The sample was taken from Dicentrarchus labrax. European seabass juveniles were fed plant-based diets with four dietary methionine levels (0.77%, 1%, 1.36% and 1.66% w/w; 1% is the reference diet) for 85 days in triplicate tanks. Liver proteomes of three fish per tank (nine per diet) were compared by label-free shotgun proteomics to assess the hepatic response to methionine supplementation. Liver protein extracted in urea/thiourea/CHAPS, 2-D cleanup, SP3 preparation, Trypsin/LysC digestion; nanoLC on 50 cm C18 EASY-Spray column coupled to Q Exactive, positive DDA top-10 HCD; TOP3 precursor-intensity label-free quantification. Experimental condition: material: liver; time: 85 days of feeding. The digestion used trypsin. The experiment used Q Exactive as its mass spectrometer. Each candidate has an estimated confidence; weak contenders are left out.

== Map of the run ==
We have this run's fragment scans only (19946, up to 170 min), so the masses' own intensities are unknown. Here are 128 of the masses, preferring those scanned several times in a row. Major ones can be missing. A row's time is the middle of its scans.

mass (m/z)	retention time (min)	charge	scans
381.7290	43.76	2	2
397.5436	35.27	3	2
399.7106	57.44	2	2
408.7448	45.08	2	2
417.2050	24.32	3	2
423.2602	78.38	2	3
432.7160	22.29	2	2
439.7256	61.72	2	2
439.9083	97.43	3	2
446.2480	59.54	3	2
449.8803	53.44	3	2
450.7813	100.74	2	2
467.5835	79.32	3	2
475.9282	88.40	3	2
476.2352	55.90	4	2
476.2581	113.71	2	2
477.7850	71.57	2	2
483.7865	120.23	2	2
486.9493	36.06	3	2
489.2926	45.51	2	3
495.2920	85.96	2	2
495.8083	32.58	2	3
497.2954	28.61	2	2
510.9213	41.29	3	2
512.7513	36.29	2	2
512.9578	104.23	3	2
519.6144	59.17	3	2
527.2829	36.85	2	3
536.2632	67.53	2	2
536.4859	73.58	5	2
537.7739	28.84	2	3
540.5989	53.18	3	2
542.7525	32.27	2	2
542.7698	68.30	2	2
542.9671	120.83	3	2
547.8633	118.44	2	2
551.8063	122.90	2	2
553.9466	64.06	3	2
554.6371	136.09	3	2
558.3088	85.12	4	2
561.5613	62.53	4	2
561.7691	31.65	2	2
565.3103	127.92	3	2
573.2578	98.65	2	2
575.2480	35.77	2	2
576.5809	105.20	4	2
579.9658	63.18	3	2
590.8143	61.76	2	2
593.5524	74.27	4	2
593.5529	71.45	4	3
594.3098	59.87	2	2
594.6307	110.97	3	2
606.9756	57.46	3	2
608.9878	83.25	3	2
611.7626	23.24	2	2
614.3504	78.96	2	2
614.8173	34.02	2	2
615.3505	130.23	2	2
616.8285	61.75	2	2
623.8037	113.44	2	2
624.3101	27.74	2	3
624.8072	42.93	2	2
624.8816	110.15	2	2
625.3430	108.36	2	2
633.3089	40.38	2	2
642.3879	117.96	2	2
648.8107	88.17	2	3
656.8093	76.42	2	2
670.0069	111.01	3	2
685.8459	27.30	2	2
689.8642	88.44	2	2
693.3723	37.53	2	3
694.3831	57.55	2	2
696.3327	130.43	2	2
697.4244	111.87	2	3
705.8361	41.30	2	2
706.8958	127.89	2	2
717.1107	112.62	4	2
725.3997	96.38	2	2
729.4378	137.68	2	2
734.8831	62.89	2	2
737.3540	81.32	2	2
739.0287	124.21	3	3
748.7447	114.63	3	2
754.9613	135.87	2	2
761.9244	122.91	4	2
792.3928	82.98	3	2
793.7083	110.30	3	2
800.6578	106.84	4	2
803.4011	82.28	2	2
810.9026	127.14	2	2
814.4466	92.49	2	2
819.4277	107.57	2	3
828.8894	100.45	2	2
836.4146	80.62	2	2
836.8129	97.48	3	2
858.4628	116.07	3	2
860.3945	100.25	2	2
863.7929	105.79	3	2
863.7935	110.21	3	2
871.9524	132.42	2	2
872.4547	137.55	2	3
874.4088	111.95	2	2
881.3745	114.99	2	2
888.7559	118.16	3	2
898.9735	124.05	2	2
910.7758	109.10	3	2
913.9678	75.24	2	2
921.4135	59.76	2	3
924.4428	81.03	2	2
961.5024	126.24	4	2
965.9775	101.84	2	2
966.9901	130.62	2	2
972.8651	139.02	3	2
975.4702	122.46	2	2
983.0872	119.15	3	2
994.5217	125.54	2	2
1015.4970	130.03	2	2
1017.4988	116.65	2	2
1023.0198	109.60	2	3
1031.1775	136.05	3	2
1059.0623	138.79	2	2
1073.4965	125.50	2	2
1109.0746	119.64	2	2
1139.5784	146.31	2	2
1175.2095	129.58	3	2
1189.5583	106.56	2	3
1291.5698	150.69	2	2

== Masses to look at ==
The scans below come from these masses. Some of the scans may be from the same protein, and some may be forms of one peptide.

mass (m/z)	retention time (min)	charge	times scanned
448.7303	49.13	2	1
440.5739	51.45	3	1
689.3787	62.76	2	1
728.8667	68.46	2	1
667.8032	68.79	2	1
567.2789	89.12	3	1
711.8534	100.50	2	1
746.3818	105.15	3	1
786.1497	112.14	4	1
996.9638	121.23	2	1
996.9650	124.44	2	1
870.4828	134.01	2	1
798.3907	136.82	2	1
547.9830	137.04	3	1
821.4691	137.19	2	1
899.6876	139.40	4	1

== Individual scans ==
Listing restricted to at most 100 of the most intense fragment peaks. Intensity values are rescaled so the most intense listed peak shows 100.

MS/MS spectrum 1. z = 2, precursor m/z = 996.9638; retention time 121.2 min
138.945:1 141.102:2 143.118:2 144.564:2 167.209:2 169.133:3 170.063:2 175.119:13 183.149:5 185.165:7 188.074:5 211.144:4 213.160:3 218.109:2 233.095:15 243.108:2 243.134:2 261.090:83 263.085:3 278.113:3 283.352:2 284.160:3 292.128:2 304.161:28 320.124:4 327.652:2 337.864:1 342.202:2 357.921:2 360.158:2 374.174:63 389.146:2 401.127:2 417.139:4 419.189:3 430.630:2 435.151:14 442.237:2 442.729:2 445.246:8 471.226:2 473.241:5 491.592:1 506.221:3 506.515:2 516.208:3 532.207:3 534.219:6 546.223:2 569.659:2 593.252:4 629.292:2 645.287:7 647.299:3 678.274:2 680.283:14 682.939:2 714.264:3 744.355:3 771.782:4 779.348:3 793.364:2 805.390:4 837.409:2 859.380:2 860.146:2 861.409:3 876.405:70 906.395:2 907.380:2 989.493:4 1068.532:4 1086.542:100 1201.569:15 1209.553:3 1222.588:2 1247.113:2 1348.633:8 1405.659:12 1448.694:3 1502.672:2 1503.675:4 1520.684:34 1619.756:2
Marked peaks: y(1)+ at 175.119 | y(2)+ at 304.161 | y(3)+ at 419.189 | y(4)+ at 506.221 | y(5)+ at 593.252 | y(6)+ at 680.283 | y(7)+ at 779.348 | y(8)+ at 876.405 | y(9)+ at 989.493 | y(10)+ at 1086.542 | y(11)+ at 1201.569 | y(12)+ at 1348.633 | y(13)+ at 1405.659 | y(14)+ at 1520.684 | y(15)+ at 1619.756 | b(2)+ at 261.090 | b(3)+ at 374.174 | b(4)+ at 473.241 | b(6)+ at 645.287 | b(8)+ at 907.380 | y(8)-NH3+ at 859.380 | y(10)-H2O+ at 1068.532 | y(14)-H2O+ at 1502.672 | a(2)+ at 233.095 | a(4)+ at 445.246 | internal PL-CO at 183.149 | internal LV-CO at 185.165 | internal PL at 211.144 | internal LV at 213.160 | internal EL at 243.134 | internal PVS at 284.160 | internal N(+0.98)GF at 320.124 | internal ELV at 342.202 | internal FDP at 360.158 | internal N(+0.98)GFD at 435.151
Peptide call: MELVN(+0.98)GFDPLPVSSSDER
Reliability: almost certain, 99%
From: Peptidase M20 domain containing 1, tandem duplicate 2 (A0A8P4FW48)

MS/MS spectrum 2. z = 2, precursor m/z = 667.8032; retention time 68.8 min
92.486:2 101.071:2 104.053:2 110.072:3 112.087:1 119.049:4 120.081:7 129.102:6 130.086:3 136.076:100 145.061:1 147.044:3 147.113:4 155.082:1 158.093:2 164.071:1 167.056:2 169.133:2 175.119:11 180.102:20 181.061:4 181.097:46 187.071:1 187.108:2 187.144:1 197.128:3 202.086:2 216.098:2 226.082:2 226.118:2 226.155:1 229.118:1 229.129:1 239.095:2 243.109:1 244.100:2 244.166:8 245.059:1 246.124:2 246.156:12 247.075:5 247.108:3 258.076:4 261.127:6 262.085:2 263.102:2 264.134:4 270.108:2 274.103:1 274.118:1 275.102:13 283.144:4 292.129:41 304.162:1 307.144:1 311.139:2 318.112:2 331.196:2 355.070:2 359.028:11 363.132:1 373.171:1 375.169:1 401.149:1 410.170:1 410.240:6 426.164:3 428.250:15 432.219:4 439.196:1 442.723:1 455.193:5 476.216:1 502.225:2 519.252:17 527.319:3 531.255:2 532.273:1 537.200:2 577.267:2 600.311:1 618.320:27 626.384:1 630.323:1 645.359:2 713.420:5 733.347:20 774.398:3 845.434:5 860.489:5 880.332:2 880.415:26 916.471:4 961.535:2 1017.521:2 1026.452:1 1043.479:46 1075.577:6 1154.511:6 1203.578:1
Marked peaks: y(1)+ at 175.119 | y(2)+ at 246.156 | y(4)+ at 432.219 | y(5)+ at 519.252 | y(6)+ at 618.320 | y(7)+ at 733.347 | y(8)+ at 880.415 | y(9)+ at 1043.479 | b(2)+ at 292.129 | b(3)+ at 455.193 | y(1)-NH3+ at 158.093 | y(2)-NH3+ at 229.129 | y(5)-NH3+ at 502.225 | y(6)-H2O+ at 600.311 | y(9)-NH3+ at 1026.452 | y(10)-NH3+ at 1154.511 | y(10)-H2O++ at 577.267 | b(2)-H2O+ at 274.118 | b(2)-NH3+ at 275.102 | a(2)+ at 264.134 | internal SG at 145.061 | internal GE at 187.071 | internal VS at 187.108 | internal FD at 263.102 | internal SGE at 274.103 | internal YF-CO at 283.144 | internal YF at 311.139 | internal VSGE at 373.171 | internal YFD at 426.164 | internal QYF at 439.196 | Q immonium at 101.071 | R-NH3 immonium at 112.087 | F immonium at 120.081 | Y immonium at 136.076
Peptide call: YQYFDVSGEAR
Reliability: almost certain, 99%
From: Galectin (lgals2b, A0A8P4G5Y8)
Likely also present: IM(+15.99)NTFSVVPSPK [z=2] - y(1)+ at 147.113 | y(2)+ at 244.166 | b(2)+ at 261.127 | y(3)+ at 331.196 | b(3)+ at 375.169 | y(4)+ at 428.250 | b(4)+ at 476.216 | y(5)+ at 527.319 | y(6)+ at 626.384 | y(7)+ at 713.420 | y(8)+ at 860.489 | y(9)+ at 961.535 | y(10)+ at 1075.577

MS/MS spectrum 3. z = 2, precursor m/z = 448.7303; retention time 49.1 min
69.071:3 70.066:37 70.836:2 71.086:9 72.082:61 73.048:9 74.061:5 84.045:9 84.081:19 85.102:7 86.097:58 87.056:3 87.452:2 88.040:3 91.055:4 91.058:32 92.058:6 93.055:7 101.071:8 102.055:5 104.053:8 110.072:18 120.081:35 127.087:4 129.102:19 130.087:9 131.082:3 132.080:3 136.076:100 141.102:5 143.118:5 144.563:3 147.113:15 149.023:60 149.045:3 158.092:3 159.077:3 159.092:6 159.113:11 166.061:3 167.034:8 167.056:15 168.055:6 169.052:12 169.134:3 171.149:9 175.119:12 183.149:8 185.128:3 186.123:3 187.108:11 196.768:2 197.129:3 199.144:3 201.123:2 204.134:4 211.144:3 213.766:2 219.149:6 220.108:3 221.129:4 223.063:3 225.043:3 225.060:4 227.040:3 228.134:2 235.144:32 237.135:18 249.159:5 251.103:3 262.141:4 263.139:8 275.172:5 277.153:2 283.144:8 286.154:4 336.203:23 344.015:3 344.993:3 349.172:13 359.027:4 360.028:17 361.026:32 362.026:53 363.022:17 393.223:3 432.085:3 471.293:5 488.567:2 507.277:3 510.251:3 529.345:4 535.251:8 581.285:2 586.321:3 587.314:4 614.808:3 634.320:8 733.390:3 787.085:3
Marked peaks: y(1)+ at 147.113 | y(2)+ at 262.141 | y(3)+ at 349.172 | y(4)+ at 535.251 | y(5)+ at 634.320 | y(6)+ at 733.390 | b(2)+ at 263.139 | y(1)-H2O+ at 129.102 | y(1)-NH3+ at 130.087 | a(2)+ at 235.144 | V immonium at 72.082 | K-NH3 immonium at 84.081 | D immonium at 88.040 | Y immonium at 136.076 | W immonium at 159.092
Peptide call: YVVWSDK
Reliability: almost certain, 99%
From: GDP-fucose protein O-fucosyltransferase 1 (pofut1, A0A8C4E3N5)

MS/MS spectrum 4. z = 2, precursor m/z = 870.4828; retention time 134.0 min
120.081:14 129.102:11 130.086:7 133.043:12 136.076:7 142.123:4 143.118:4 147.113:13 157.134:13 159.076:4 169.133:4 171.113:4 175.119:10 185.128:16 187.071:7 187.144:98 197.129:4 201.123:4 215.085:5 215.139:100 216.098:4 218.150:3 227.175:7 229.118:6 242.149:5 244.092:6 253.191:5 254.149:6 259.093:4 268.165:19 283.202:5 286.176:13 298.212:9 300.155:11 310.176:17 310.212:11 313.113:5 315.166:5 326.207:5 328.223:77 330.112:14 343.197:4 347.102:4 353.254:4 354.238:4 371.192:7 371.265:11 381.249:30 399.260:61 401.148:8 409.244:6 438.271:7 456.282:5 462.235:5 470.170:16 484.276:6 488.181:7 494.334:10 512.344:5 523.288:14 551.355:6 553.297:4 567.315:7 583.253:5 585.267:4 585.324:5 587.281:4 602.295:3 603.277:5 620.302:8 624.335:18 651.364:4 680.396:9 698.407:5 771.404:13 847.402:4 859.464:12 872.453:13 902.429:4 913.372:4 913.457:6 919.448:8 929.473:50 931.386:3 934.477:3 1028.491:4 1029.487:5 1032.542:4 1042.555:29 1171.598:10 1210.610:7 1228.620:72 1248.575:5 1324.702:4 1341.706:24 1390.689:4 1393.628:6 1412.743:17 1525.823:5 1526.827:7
Marked peaks: y(1)+ at 147.113 | y(2)+ at 310.176 | y(3)+ at 409.244 | y(4)+ at 523.288 | y(5)+ at 624.335 | y(6)+ at 771.404 | y(7)+ at 872.453 | y(8)+ at 929.473 | y(9)+ at 1042.555 | y(10)+ at 1171.598 | y(11)+ at 1228.620 | y(12)+ at 1341.706 | y(13)+ at 1412.743 | y(14)+ at 1525.823 | b(2)+ at 215.139 | b(3)+ at 328.223 | b(4)+ at 399.260 | b(5)+ at 512.344 | b(7)+ at 698.407 | y(1)-H2O+ at 129.102 | y(1)-NH3+ at 130.086 | y(11)-H2O+ at 1210.610 | b(2)-H2O+ at 197.129 | b(3)-H2O+ at 310.212 | b(4)-H2O+ at 381.249 | b(5)-H2O+ at 494.334 | b(6)-H2O+ at 551.355 | b(7)-H2O+ at 680.396 | a(2)+ at 187.144 | a(4)+ at 371.265 | internal IG-CO at 143.118 | internal LA-CO at 157.134 | internal GT at 159.076 | internal IG at 171.113 | internal LA at 185.128 | internal GE at 187.071 | internal TN at 216.098 | internal IL at 227.175 | internal AIG at 242.149 | internal ILA at 298.212 | internal IGE at 300.155 | internal TNV at 315.166 | internal AIGE at 371.192 | internal FTNV at 462.235 | F immonium at 120.081 | Y immonium at 136.076 | y(14)+ isotope at 1526.827
Peptide call: TILAIGELGTFTNVYK
Reliability: almost certain, 99%
From: Deoxyribose-phosphate aldolase (A0A8P4KMP5)

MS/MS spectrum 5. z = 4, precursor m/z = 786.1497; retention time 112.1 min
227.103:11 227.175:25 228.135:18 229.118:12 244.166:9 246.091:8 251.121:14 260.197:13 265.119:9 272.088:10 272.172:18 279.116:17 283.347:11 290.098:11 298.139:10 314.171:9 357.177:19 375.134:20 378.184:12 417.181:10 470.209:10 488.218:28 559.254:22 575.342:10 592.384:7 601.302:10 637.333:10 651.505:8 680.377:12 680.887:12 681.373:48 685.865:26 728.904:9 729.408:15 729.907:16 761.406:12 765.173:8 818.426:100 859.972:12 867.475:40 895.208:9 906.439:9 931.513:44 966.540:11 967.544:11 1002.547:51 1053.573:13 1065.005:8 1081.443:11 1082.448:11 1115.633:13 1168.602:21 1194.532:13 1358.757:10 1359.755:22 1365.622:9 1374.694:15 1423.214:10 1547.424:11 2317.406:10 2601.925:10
Marked peaks: nothing assigned
Peptide call: no reliable match

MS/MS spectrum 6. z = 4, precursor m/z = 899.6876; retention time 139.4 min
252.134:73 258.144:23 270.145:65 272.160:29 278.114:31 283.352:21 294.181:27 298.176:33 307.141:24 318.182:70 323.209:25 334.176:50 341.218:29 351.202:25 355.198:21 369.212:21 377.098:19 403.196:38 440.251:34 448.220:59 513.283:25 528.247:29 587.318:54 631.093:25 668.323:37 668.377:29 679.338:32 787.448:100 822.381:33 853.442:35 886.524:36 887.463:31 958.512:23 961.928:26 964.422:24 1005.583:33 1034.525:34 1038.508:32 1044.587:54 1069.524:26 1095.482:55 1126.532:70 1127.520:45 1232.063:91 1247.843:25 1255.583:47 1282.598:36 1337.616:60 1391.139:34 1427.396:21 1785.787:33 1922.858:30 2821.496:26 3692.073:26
Marked peaks: nothing assigned
Peptide call: unidentified

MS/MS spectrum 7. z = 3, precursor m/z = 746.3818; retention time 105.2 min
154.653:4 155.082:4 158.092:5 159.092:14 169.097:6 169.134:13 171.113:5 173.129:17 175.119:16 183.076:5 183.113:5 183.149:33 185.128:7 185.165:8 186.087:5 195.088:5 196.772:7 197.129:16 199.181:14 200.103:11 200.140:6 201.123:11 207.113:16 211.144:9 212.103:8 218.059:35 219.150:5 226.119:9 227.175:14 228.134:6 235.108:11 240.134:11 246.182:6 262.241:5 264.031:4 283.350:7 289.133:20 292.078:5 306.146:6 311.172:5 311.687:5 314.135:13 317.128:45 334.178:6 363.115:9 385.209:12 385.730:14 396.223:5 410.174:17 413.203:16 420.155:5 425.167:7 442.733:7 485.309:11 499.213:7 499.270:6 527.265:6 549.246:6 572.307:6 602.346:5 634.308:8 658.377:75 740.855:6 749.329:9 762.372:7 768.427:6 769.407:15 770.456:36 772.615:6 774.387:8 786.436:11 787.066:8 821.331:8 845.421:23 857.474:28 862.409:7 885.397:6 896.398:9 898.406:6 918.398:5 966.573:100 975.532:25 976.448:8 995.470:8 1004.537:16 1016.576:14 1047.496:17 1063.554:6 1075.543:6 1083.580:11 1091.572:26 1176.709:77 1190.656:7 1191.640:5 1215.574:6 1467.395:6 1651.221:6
Marked peaks: y(2)+ at 246.182 | y(3)++ at 173.129 | y(6)+ at 658.377 | y(7)+ at 786.436 | y(8)+ at 857.474 | y(9)+ at 1004.537 | y(10)+ at 1091.572 | b(2)+ at 227.175 | b(8)+ at 774.387 | b(9)+ at 845.421 | b(11)+ at 1047.496 | y(7)-H2O+ at 768.427 | y(7)-NH3+ at 769.407 | y(7)-NH3++ at 385.209 | a(2)+ at 199.181 | internal SFA at 306.146 | internal PTD at 314.135 | internal VSF at 334.178 | internal PTDV at 413.203 | internal GC(+57.02)TT at 420.155
Peptide call: ILAGC(+57.02)TTGAMAVSFAQPTDVVK
Reliability: almost certain, 99%
From: Dicarboxylate carrier UCP2 (ucp1, A0A8C4F8S6)

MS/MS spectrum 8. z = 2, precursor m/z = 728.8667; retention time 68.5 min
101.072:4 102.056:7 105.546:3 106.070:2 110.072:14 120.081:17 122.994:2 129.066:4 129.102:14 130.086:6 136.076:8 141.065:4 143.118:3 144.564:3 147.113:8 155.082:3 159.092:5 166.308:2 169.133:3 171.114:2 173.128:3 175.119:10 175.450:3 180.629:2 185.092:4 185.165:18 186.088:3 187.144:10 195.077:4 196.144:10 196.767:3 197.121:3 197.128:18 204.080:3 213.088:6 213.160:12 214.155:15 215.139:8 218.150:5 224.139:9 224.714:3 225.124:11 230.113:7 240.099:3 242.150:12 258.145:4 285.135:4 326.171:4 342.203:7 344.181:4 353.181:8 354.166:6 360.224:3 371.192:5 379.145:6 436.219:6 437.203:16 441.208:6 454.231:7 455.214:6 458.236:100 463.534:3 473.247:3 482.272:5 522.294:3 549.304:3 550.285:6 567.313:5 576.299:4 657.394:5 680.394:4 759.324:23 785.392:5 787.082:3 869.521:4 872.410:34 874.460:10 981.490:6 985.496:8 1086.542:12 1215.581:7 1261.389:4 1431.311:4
Marked peaks: y(1)+ at 175.119 | y(4)+ at 458.236 | y(7)+ at 759.324 | y(8)+ at 872.410 | y(9)+ at 985.496 | y(10)+ at 1086.542 | y(11)+ at 1215.581 | b(2)+ at 242.150 | b(3)+ at 371.192 | y(4)-NH3+ at 441.208 | b(2)-H2O+ at 224.139 | b(2)-NH3+ at 225.124 | b(3)-H2O+ at 353.181 | b(3)-NH3+ at 354.166 | b(4)-H2O+ at 454.231 | b(4)-NH3+ at 455.214 | b(5)-H2O+ at 567.313 | b(6)-H2O+ at 680.394 | b(9)-H2O+ at 981.490 | a(1)+ at 101.072 | a(2)+ at 214.155 | internal IG-CO at 143.118 | internal PG at 155.082 | internal IG at 171.114 | internal DP-CO at 185.092 | internal TI-CO at 187.144 | internal TI-H2O at 197.128 | internal DP at 213.088 | internal TI at 215.139 | internal LET-H2O at 326.171 | internal LET at 344.181 | E immonium at 102.056
Peptide call: QLETIIGEDPGER
Reliability: almost certain, 99%
From: D-glutamate cyclase (dglucy, A0A8C4GHY8)

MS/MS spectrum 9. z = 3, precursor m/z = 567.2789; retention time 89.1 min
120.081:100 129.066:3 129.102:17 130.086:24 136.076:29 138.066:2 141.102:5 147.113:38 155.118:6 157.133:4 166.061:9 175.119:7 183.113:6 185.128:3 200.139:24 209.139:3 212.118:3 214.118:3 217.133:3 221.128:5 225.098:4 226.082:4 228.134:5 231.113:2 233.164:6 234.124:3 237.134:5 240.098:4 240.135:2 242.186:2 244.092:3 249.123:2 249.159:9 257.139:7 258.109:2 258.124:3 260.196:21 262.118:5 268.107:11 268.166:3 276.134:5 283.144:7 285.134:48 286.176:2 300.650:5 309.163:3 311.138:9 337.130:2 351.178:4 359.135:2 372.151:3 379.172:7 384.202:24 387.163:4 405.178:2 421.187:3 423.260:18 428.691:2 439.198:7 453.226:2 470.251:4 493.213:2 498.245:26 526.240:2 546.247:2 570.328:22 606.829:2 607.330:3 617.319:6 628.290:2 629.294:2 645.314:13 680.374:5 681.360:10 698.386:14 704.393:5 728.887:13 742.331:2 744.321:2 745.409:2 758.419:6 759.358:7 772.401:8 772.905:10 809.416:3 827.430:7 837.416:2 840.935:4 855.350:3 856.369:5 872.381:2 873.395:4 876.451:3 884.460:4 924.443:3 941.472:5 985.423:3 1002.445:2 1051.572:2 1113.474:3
Marked peaks: y(1)+ at 147.113 | y(2)+ at 260.196 | y(3)+ at 423.260 | y(4)+ at 570.328 | y(5)+ at 698.386 | y(6)+ at 827.430 | y(7)+ at 941.472 | b(2)+ at 285.134 | b(3)+ at 384.202 | b(4)+ at 498.245 | b(5)+ at 645.314 | b(6)+ at 759.358 | b(7)+ at 873.395 | b(8)+ at 1002.445 | y(1)-H2O+ at 129.102 | y(1)-NH3+ at 130.086 | y(2)-H2O+ at 242.186 | y(5)-NH3+ at 681.360 | y(6)-H2O+ at 809.416 | y(7)-NH3+ at 924.443 | b(5)-NH3+ at 628.290 | b(6)-NH3+ at 742.331 | b(7)-NH3+ at 856.369 | b(7)-NH3++ at 428.691 | b(8)-NH3+ at 985.423 | b(8)-NH3++ at 493.213 | b(9)-NH3+ at 1113.474 | a(2)+ at 257.139 | a(4)+ at 470.251 | a(5)+ at 617.319 | internal HV-CO at 209.139 | internal VN at 214.118 | internal NE-H2O at 226.082 | internal NF-CO at 234.124 | internal HV at 237.134 | internal EQ-H2O at 240.098 | internal NE at 244.092 | internal EQ at 258.109 | internal NF at 262.118 | internal QF at 276.134 | internal FY-CO at 283.144 | internal FY at 311.138 | internal HVN at 351.178 | internal NEQ at 372.151 | internal EQF-H2O at 387.163 | internal EQF at 405.178 | internal QFY at 439.198 | F immonium at 120.081 | Y immonium at 136.076
Peptide call: FHVNFNNEQFYIK
Reliability: almost certain, 99%
From: Galectin (lgals2b, A0A8P4G5Y8)

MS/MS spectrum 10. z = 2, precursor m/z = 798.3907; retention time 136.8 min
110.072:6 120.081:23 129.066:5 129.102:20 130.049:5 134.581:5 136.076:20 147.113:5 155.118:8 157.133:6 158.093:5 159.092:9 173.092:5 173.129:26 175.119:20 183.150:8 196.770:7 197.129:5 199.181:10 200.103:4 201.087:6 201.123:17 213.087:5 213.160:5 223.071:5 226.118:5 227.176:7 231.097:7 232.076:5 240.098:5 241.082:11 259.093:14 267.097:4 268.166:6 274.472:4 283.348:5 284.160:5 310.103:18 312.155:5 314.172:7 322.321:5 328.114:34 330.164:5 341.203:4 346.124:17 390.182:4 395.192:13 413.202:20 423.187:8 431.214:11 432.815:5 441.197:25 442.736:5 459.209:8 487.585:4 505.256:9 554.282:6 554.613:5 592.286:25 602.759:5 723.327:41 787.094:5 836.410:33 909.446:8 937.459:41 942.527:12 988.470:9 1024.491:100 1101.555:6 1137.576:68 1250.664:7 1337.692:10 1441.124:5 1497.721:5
Marked peaks: y(1)+ at 175.119 | y(4)+ at 505.256 | y(5)+ at 592.286 | y(6)+ at 723.327 | y(7)+ at 836.410 | y(8)+ at 937.459 | y(9)+ at 1024.491 | y(10)+ at 1137.576 | y(11)+ at 1250.664 | y(12)+ at 1337.692 | b(2)+ at 259.093 | b(3)+ at 346.124 | b(4)+ at 459.209 | y(1)-NH3+ at 158.093 | b(2)-H2O+ at 241.082 | b(3)-H2O+ at 328.114 | b(4)-H2O+ at 441.197 | b(5)-H2O+ at 554.282 | a(2)+ at 231.097 | a(4)+ at 431.214 | internal SI-CO at 173.129 | internal IL-CO at 199.181 | internal SI at 201.123 | internal IL at 227.176 | internal ESI-H2O at 312.155 | internal ESI at 330.164
Peptide call: EESILSTLMSC(+57.02)GIR
Reliability: almost certain, 99%
From: D-glutamate cyclase (dglucy, A0A8C4GHY8)

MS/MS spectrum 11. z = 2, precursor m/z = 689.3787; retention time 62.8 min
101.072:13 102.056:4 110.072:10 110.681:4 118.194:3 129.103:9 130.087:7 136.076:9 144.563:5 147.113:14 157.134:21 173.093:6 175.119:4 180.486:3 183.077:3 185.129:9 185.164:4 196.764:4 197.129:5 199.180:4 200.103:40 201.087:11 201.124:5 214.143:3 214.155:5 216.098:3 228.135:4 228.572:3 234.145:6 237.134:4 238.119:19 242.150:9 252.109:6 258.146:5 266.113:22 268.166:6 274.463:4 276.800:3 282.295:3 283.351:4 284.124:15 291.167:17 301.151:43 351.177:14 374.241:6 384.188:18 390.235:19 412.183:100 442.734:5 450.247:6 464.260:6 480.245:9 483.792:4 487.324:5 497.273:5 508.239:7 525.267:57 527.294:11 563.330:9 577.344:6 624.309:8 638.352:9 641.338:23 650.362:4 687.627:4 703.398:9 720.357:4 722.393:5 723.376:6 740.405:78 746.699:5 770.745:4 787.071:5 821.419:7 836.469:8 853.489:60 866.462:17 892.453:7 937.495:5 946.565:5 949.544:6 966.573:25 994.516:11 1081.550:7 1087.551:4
Marked peaks: y(1)+ at 147.113 | y(2)+ at 234.145 | y(3)+ at 291.167 | y(4)+ at 390.235 | y(5)+ at 527.294 | y(6)+ at 641.338 | y(7)+ at 740.405 | y(8)+ at 853.489 | y(9)+ at 966.573 | y(9)++ at 483.792 | b(3)+ at 284.124 | b(4)+ at 412.183 | b(5)+ at 525.267 | b(6)+ at 638.352 | y(1)-H2O+ at 129.103 | y(1)-NH3+ at 130.087 | y(6)-NH3+ at 624.309 | y(7)-H2O+ at 722.393 | y(7)-NH3+ at 723.376 | y(8)-NH3+ at 836.469 | y(9)-NH3+ at 949.544 | b(3)-H2O+ at 266.113 | b(5)-NH3+ at 508.239 | a(4)+ at 384.188 | a(5)+ at 497.273 | internal TA at 173.093 | internal AQ at 200.103 | internal QL-CO at 214.155 | internal HV at 237.134 | internal QL at 242.150 | internal NH at 252.109 | internal TAQ at 301.151 | internal VNH at 351.177 | internal VNHV at 450.247 | internal IVNH at 464.260 | Q immonium at 101.072 | H immonium at 110.072
Peptide call: (-17.03)-QTAQLIVNHVGSK
Reliability: almost certain, 99%
From: Constitutive coactivator of PPAR-gamma-like protein 2 (fam120c, A0A8P4GN28)
Likely also present: ALNSGAYTDLVQK [z=2] - b(2)+ at 185.129 | y(3)+ at 374.241 | y(4)+ at 487.324 | y(6)+ at 703.398 | y(7)+ at 866.462 | y(8)+ at 937.495 | y(9)+ at 994.516 | y(10)+ at 1081.550

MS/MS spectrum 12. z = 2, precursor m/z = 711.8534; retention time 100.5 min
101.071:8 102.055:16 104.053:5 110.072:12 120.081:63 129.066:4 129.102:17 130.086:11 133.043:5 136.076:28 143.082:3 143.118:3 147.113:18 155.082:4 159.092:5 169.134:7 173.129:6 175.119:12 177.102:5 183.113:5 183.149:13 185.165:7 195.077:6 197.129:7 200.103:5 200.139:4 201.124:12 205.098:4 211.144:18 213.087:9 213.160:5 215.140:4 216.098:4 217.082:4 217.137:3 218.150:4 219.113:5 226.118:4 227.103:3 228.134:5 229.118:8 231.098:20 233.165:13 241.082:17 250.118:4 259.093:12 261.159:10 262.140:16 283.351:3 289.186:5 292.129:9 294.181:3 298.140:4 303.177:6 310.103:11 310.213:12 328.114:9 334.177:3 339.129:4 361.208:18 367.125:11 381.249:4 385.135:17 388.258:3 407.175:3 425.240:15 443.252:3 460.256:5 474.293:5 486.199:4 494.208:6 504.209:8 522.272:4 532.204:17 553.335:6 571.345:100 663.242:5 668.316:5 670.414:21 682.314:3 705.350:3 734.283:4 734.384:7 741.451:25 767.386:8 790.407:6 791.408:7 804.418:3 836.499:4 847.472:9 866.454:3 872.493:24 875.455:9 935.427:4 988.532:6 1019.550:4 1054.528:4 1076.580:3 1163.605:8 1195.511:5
Marked peaks: nothing assigned
Peptide call: unidentified

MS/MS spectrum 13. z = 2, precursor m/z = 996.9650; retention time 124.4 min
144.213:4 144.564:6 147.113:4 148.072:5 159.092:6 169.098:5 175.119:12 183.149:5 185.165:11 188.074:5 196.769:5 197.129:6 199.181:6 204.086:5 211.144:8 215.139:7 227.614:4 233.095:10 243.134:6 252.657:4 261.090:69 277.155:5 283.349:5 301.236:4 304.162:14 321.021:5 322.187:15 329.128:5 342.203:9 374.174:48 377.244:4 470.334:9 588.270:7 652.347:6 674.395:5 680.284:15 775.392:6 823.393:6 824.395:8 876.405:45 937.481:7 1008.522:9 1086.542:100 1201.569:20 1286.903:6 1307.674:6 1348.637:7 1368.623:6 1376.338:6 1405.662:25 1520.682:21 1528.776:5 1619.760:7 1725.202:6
Same precursor as scan 1, but 3 min later. The peaks in common include scan 1's y(6)+, y(8)+, y(10)+, y(11)+, y(12)+, y(13)+, y(14)+ and y(15)+.
Marked peaks: y(1)+ at 175.119 | y(2)+ at 304.162 | y(6)+ at 680.284 | y(8)+ at 876.405 | y(10)+ at 1086.542 | y(11)+ at 1201.569 | y(12)+ at 1348.637 | y(13)+ at 1405.662 | y(14)+ at 1520.682 | y(15)+ at 1619.760 | b(2)+ at 261.090 | b(3)+ at 374.174 | b(5)+ at 588.270 | a(2)+ at 233.095 | internal PL-CO at 183.149 | internal PV at 197.129 | internal PL at 211.144 | internal EL-CO at 215.139 | internal EL at 243.134 | internal ELV at 342.203
Peptide call: MELVN(+0.98)GFDPLPVSSSDER
Reliability: almost certain, 99%
From: Peptidase M20 domain containing 1, tandem duplicate 2 (A0A8P4FW48)

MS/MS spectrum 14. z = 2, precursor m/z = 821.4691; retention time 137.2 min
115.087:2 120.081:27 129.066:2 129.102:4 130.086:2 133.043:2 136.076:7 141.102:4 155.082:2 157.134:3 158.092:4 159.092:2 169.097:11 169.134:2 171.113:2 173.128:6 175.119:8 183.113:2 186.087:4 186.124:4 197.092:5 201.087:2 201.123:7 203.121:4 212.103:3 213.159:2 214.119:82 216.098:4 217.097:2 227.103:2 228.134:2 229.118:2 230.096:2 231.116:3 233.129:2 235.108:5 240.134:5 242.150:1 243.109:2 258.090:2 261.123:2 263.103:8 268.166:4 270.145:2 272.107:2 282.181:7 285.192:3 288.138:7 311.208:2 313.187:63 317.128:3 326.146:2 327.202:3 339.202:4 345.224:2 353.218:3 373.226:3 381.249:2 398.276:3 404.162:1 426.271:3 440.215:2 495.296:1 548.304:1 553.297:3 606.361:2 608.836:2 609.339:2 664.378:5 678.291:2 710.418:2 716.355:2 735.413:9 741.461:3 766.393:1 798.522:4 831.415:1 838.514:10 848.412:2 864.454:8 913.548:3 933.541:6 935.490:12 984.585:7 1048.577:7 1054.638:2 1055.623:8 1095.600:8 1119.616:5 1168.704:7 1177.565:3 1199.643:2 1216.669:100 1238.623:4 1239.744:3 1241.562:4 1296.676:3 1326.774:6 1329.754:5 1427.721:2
Marked peaks: y(1)+ at 175.119 | y(5)+ at 664.378 | y(6)+ at 735.413 | y(7)+ at 864.454 | y(8)+ at 935.490 | y(9)+ at 1048.577 | y(10)+ at 1119.616 | y(11)+ at 1216.669 | y(11)++ at 608.836 | y(12)+ at 1329.754 | b(2)+ at 214.119 | b(3)+ at 313.187 | b(4)+ at 426.271 | y(1)-NH3+ at 158.092 | y(11)-NH3+ at 1199.643 | b(2)-NH3+ at 197.092 | a(2)+ at 186.124 | a(3)+ at 285.192 | a(4)+ at 398.276 | internal PA-CO at 141.102 | internal PA at 169.097 | internal AE at 201.087 | internal VI at 213.159 | internal NL at 228.134 | internal AY at 235.108 | internal IPA at 282.181 | internal NVI at 327.202 | internal PALA at 353.218 | internal VIPA at 381.249 | internal PALAEA at 553.297 | Y immonium at 136.076 | y(11)++ isotope at 609.339
Peptide call: VNVIPALAEAYVNLR
Reliability: almost certain, 99%
From: Peptidase M20 domain containing 1, tandem duplicate 2 (A0A8P4FW48)

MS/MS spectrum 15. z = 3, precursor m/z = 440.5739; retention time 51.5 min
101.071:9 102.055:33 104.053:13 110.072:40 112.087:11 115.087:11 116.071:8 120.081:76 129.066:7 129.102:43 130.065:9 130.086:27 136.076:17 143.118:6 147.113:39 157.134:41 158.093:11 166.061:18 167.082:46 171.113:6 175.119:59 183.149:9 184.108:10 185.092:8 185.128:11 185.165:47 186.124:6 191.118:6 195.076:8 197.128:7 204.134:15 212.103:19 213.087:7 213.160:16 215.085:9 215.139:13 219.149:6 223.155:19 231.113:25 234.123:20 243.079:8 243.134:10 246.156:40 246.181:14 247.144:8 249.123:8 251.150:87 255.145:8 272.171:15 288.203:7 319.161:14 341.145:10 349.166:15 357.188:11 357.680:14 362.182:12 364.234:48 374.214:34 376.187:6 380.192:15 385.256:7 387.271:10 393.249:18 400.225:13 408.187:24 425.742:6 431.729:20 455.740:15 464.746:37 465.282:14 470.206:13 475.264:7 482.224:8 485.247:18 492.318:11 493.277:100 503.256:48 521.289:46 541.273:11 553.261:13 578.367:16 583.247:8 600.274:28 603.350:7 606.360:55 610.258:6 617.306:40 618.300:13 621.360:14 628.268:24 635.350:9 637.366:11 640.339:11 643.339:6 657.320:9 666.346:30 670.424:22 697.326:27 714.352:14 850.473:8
Marked peaks: y(1)+ at 175.119 | y(2)+ at 246.156 | y(3)+ at 374.214 | y(4)+ at 503.256 | y(5)+ at 617.306 | y(6)+ at 714.352 | y(6)++ at 357.680 | b(2)+ at 251.150 | b(3)+ at 364.234 | b(4)+ at 493.277 | b(4)++ at 247.144 | b(5)+ at 606.360 | y(1)-NH3+ at 158.093 | y(3)-NH3+ at 357.188 | y(4)-H2O+ at 485.247 | y(5)-NH3+ at 600.274 | y(6)-NH3+ at 697.326 | y(6)-NH3++ at 349.166 | b(4)-H2O+ at 475.264 | b(7)-H2O++ at 400.225 | b(8)-H2O++ at 464.746 | a(2)+ at 223.155 | a(4)+ at 465.282 | a(5)+ at 578.367 | internal PNE at 341.145 | internal HIE-H2O at 362.182 | internal HIE at 380.192 | Q immonium at 101.071 | E immonium at 102.055 | H immonium at 110.072 | R-NH3 immonium at 112.087
Peptide call: IHIELPNEQAR
Reliability: almost certain, 99%
From: 26S proteasome regulatory subunit 10B (psmc6, A0A8C4NTF4)

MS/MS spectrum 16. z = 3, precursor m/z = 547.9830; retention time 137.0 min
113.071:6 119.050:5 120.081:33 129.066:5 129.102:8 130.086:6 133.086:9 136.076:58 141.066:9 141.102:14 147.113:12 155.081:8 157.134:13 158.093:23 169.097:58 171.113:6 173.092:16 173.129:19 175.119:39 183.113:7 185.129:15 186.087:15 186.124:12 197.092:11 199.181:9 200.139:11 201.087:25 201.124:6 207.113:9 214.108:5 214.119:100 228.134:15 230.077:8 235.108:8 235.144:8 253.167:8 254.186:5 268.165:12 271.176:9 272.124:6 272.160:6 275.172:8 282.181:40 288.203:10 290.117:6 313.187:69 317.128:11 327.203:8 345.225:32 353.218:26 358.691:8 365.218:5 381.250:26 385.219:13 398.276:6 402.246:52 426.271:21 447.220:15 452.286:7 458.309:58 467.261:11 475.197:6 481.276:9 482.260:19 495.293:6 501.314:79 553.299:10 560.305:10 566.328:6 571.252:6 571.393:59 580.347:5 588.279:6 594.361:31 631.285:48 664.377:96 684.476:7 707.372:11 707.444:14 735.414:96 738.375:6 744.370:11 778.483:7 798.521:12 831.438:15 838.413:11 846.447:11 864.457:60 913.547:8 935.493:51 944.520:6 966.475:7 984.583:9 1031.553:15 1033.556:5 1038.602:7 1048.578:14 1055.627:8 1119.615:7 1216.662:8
Same neutral mass as scan 14, in a different charge state and at about the same time. The peaks in common include that scan's y(1)+, y(5)+, y(6)+, y(7)+, y(8)+, y(9)+, y(10)+ and y(11)+.
Marked peaks: y(1)+ at 175.119 | y(2)+ at 288.203 | y(3)+ at 402.246 | y(4)+ at 501.314 | y(5)+ at 664.377 | y(6)+ at 735.414 | y(7)+ at 864.457 | y(8)+ at 935.493 | y(9)+ at 1048.578 | y(10)+ at 1119.615 | y(11)+ at 1216.662 | b(2)+ at 214.119 | b(3)+ at 313.187 | b(4)+ at 426.271 | b(6)+ at 594.361 | b(7)+ at 707.444 | b(8)+ at 778.483 | y(1)-NH3+ at 158.093 | y(2)-NH3+ at 271.176 | y(3)-NH3+ at 385.219 | y(7)-H2O+ at 846.447 | y(9)-NH3+ at 1031.553 | b(2)-NH3+ at 197.092 | a(2)+ at 186.124 | a(4)+ at 398.276 | internal PA-CO at 141.102 | internal PA at 169.097 | internal AE-CO at 173.092 | internal NL-CO at 200.139 | internal AE at 201.087 | internal AY-CO at 207.113 | internal NL at 228.134 | internal AY at 235.108 | internal AEA at 272.124 | internal IPA at 282.181 | internal NVI at 327.203 | internal PALA at 353.218 | internal VIPA at 381.250 | internal PALAE at 482.260 | internal PALAEA at 553.299 | Y immonium at 136.076
Peptide call: VNVIPALAEAYVNLR
Reliability: almost certain, 99%
From: Peptidase M20 domain containing 1, tandem duplicate 2 (A0A8P4FW48)
Likely also present: LAGPQLVQMFIGDGAK [z=3] - y(1)+ at 147.113 | b(2)+ at 185.129 | y(3)+ at 275.172 | y(5)+ at 447.220 | b(5)+ at 467.261 | y(6)+ at 560.305 | b(6)+ at 580.347 | y(7)+ at 707.372 | y(8)+ at 838.413 | y(9)+ at 966.475

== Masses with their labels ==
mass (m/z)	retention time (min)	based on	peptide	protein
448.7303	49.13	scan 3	YVVWSDK	pofut1
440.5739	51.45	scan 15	IHIELPNEQAR	psmc6
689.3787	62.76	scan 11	(-17.03)-QTAQLIVNHVGSK	fam120c
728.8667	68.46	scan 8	QLETIIGEDPGER	dglucy
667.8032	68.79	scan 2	YQYFDVSGEAR	lgals2b
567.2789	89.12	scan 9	FHVNFNNEQFYIK	lgals2b
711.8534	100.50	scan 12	unknown	-
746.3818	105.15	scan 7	ILAGC(+57.02)TTGAMAVSFAQPTDVVK	ucp1
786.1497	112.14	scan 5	unknown	-
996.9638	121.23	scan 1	MELVN(+0.98)GFDPLPVSSSDER	Peptidase M20 domain containing 1, tandem duplicate 2 (A0A8P4FW48)
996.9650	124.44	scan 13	MELVN(+0.98)GFDPLPVSSSDER	Peptidase M20 domain containing 1, tandem duplicate 2 (A0A8P4FW48)
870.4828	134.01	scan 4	TILAIGELGTFTNVYK	Deoxyribose-phosphate aldolase (A0A8P4KMP5)
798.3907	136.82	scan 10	EESILSTLMSC(+57.02)GIR	dglucy
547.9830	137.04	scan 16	VNVIPALAEAYVNLR	Peptidase M20 domain containing 1, tandem duplicate 2 (A0A8P4FW48)
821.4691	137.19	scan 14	VNVIPALAEAYVNLR	Peptidase M20 domain containing 1, tandem duplicate 2 (A0A8P4FW48)
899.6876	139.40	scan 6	unknown	-

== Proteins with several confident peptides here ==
- Scans 1, 13, 14 and 16: 2 peptides of Peptidase M20 domain containing 1, tandem duplicate 2 (A0A8P4FW48). These scans cover residues 420-434 and 459-476 of its 574 residues.
- Scans 2 and 9: 2 peptides of Galectin (lgals2b, A0A8P4G5Y8). These scans cover residues 84-96 and 114-124 of its 131 residues.
- Scans 8 and 10: 2 peptides of D-glutamate cyclase (dglucy, A0A8C4GHY8). These scans cover residues 371-383 and 645-658 of its 697 residues.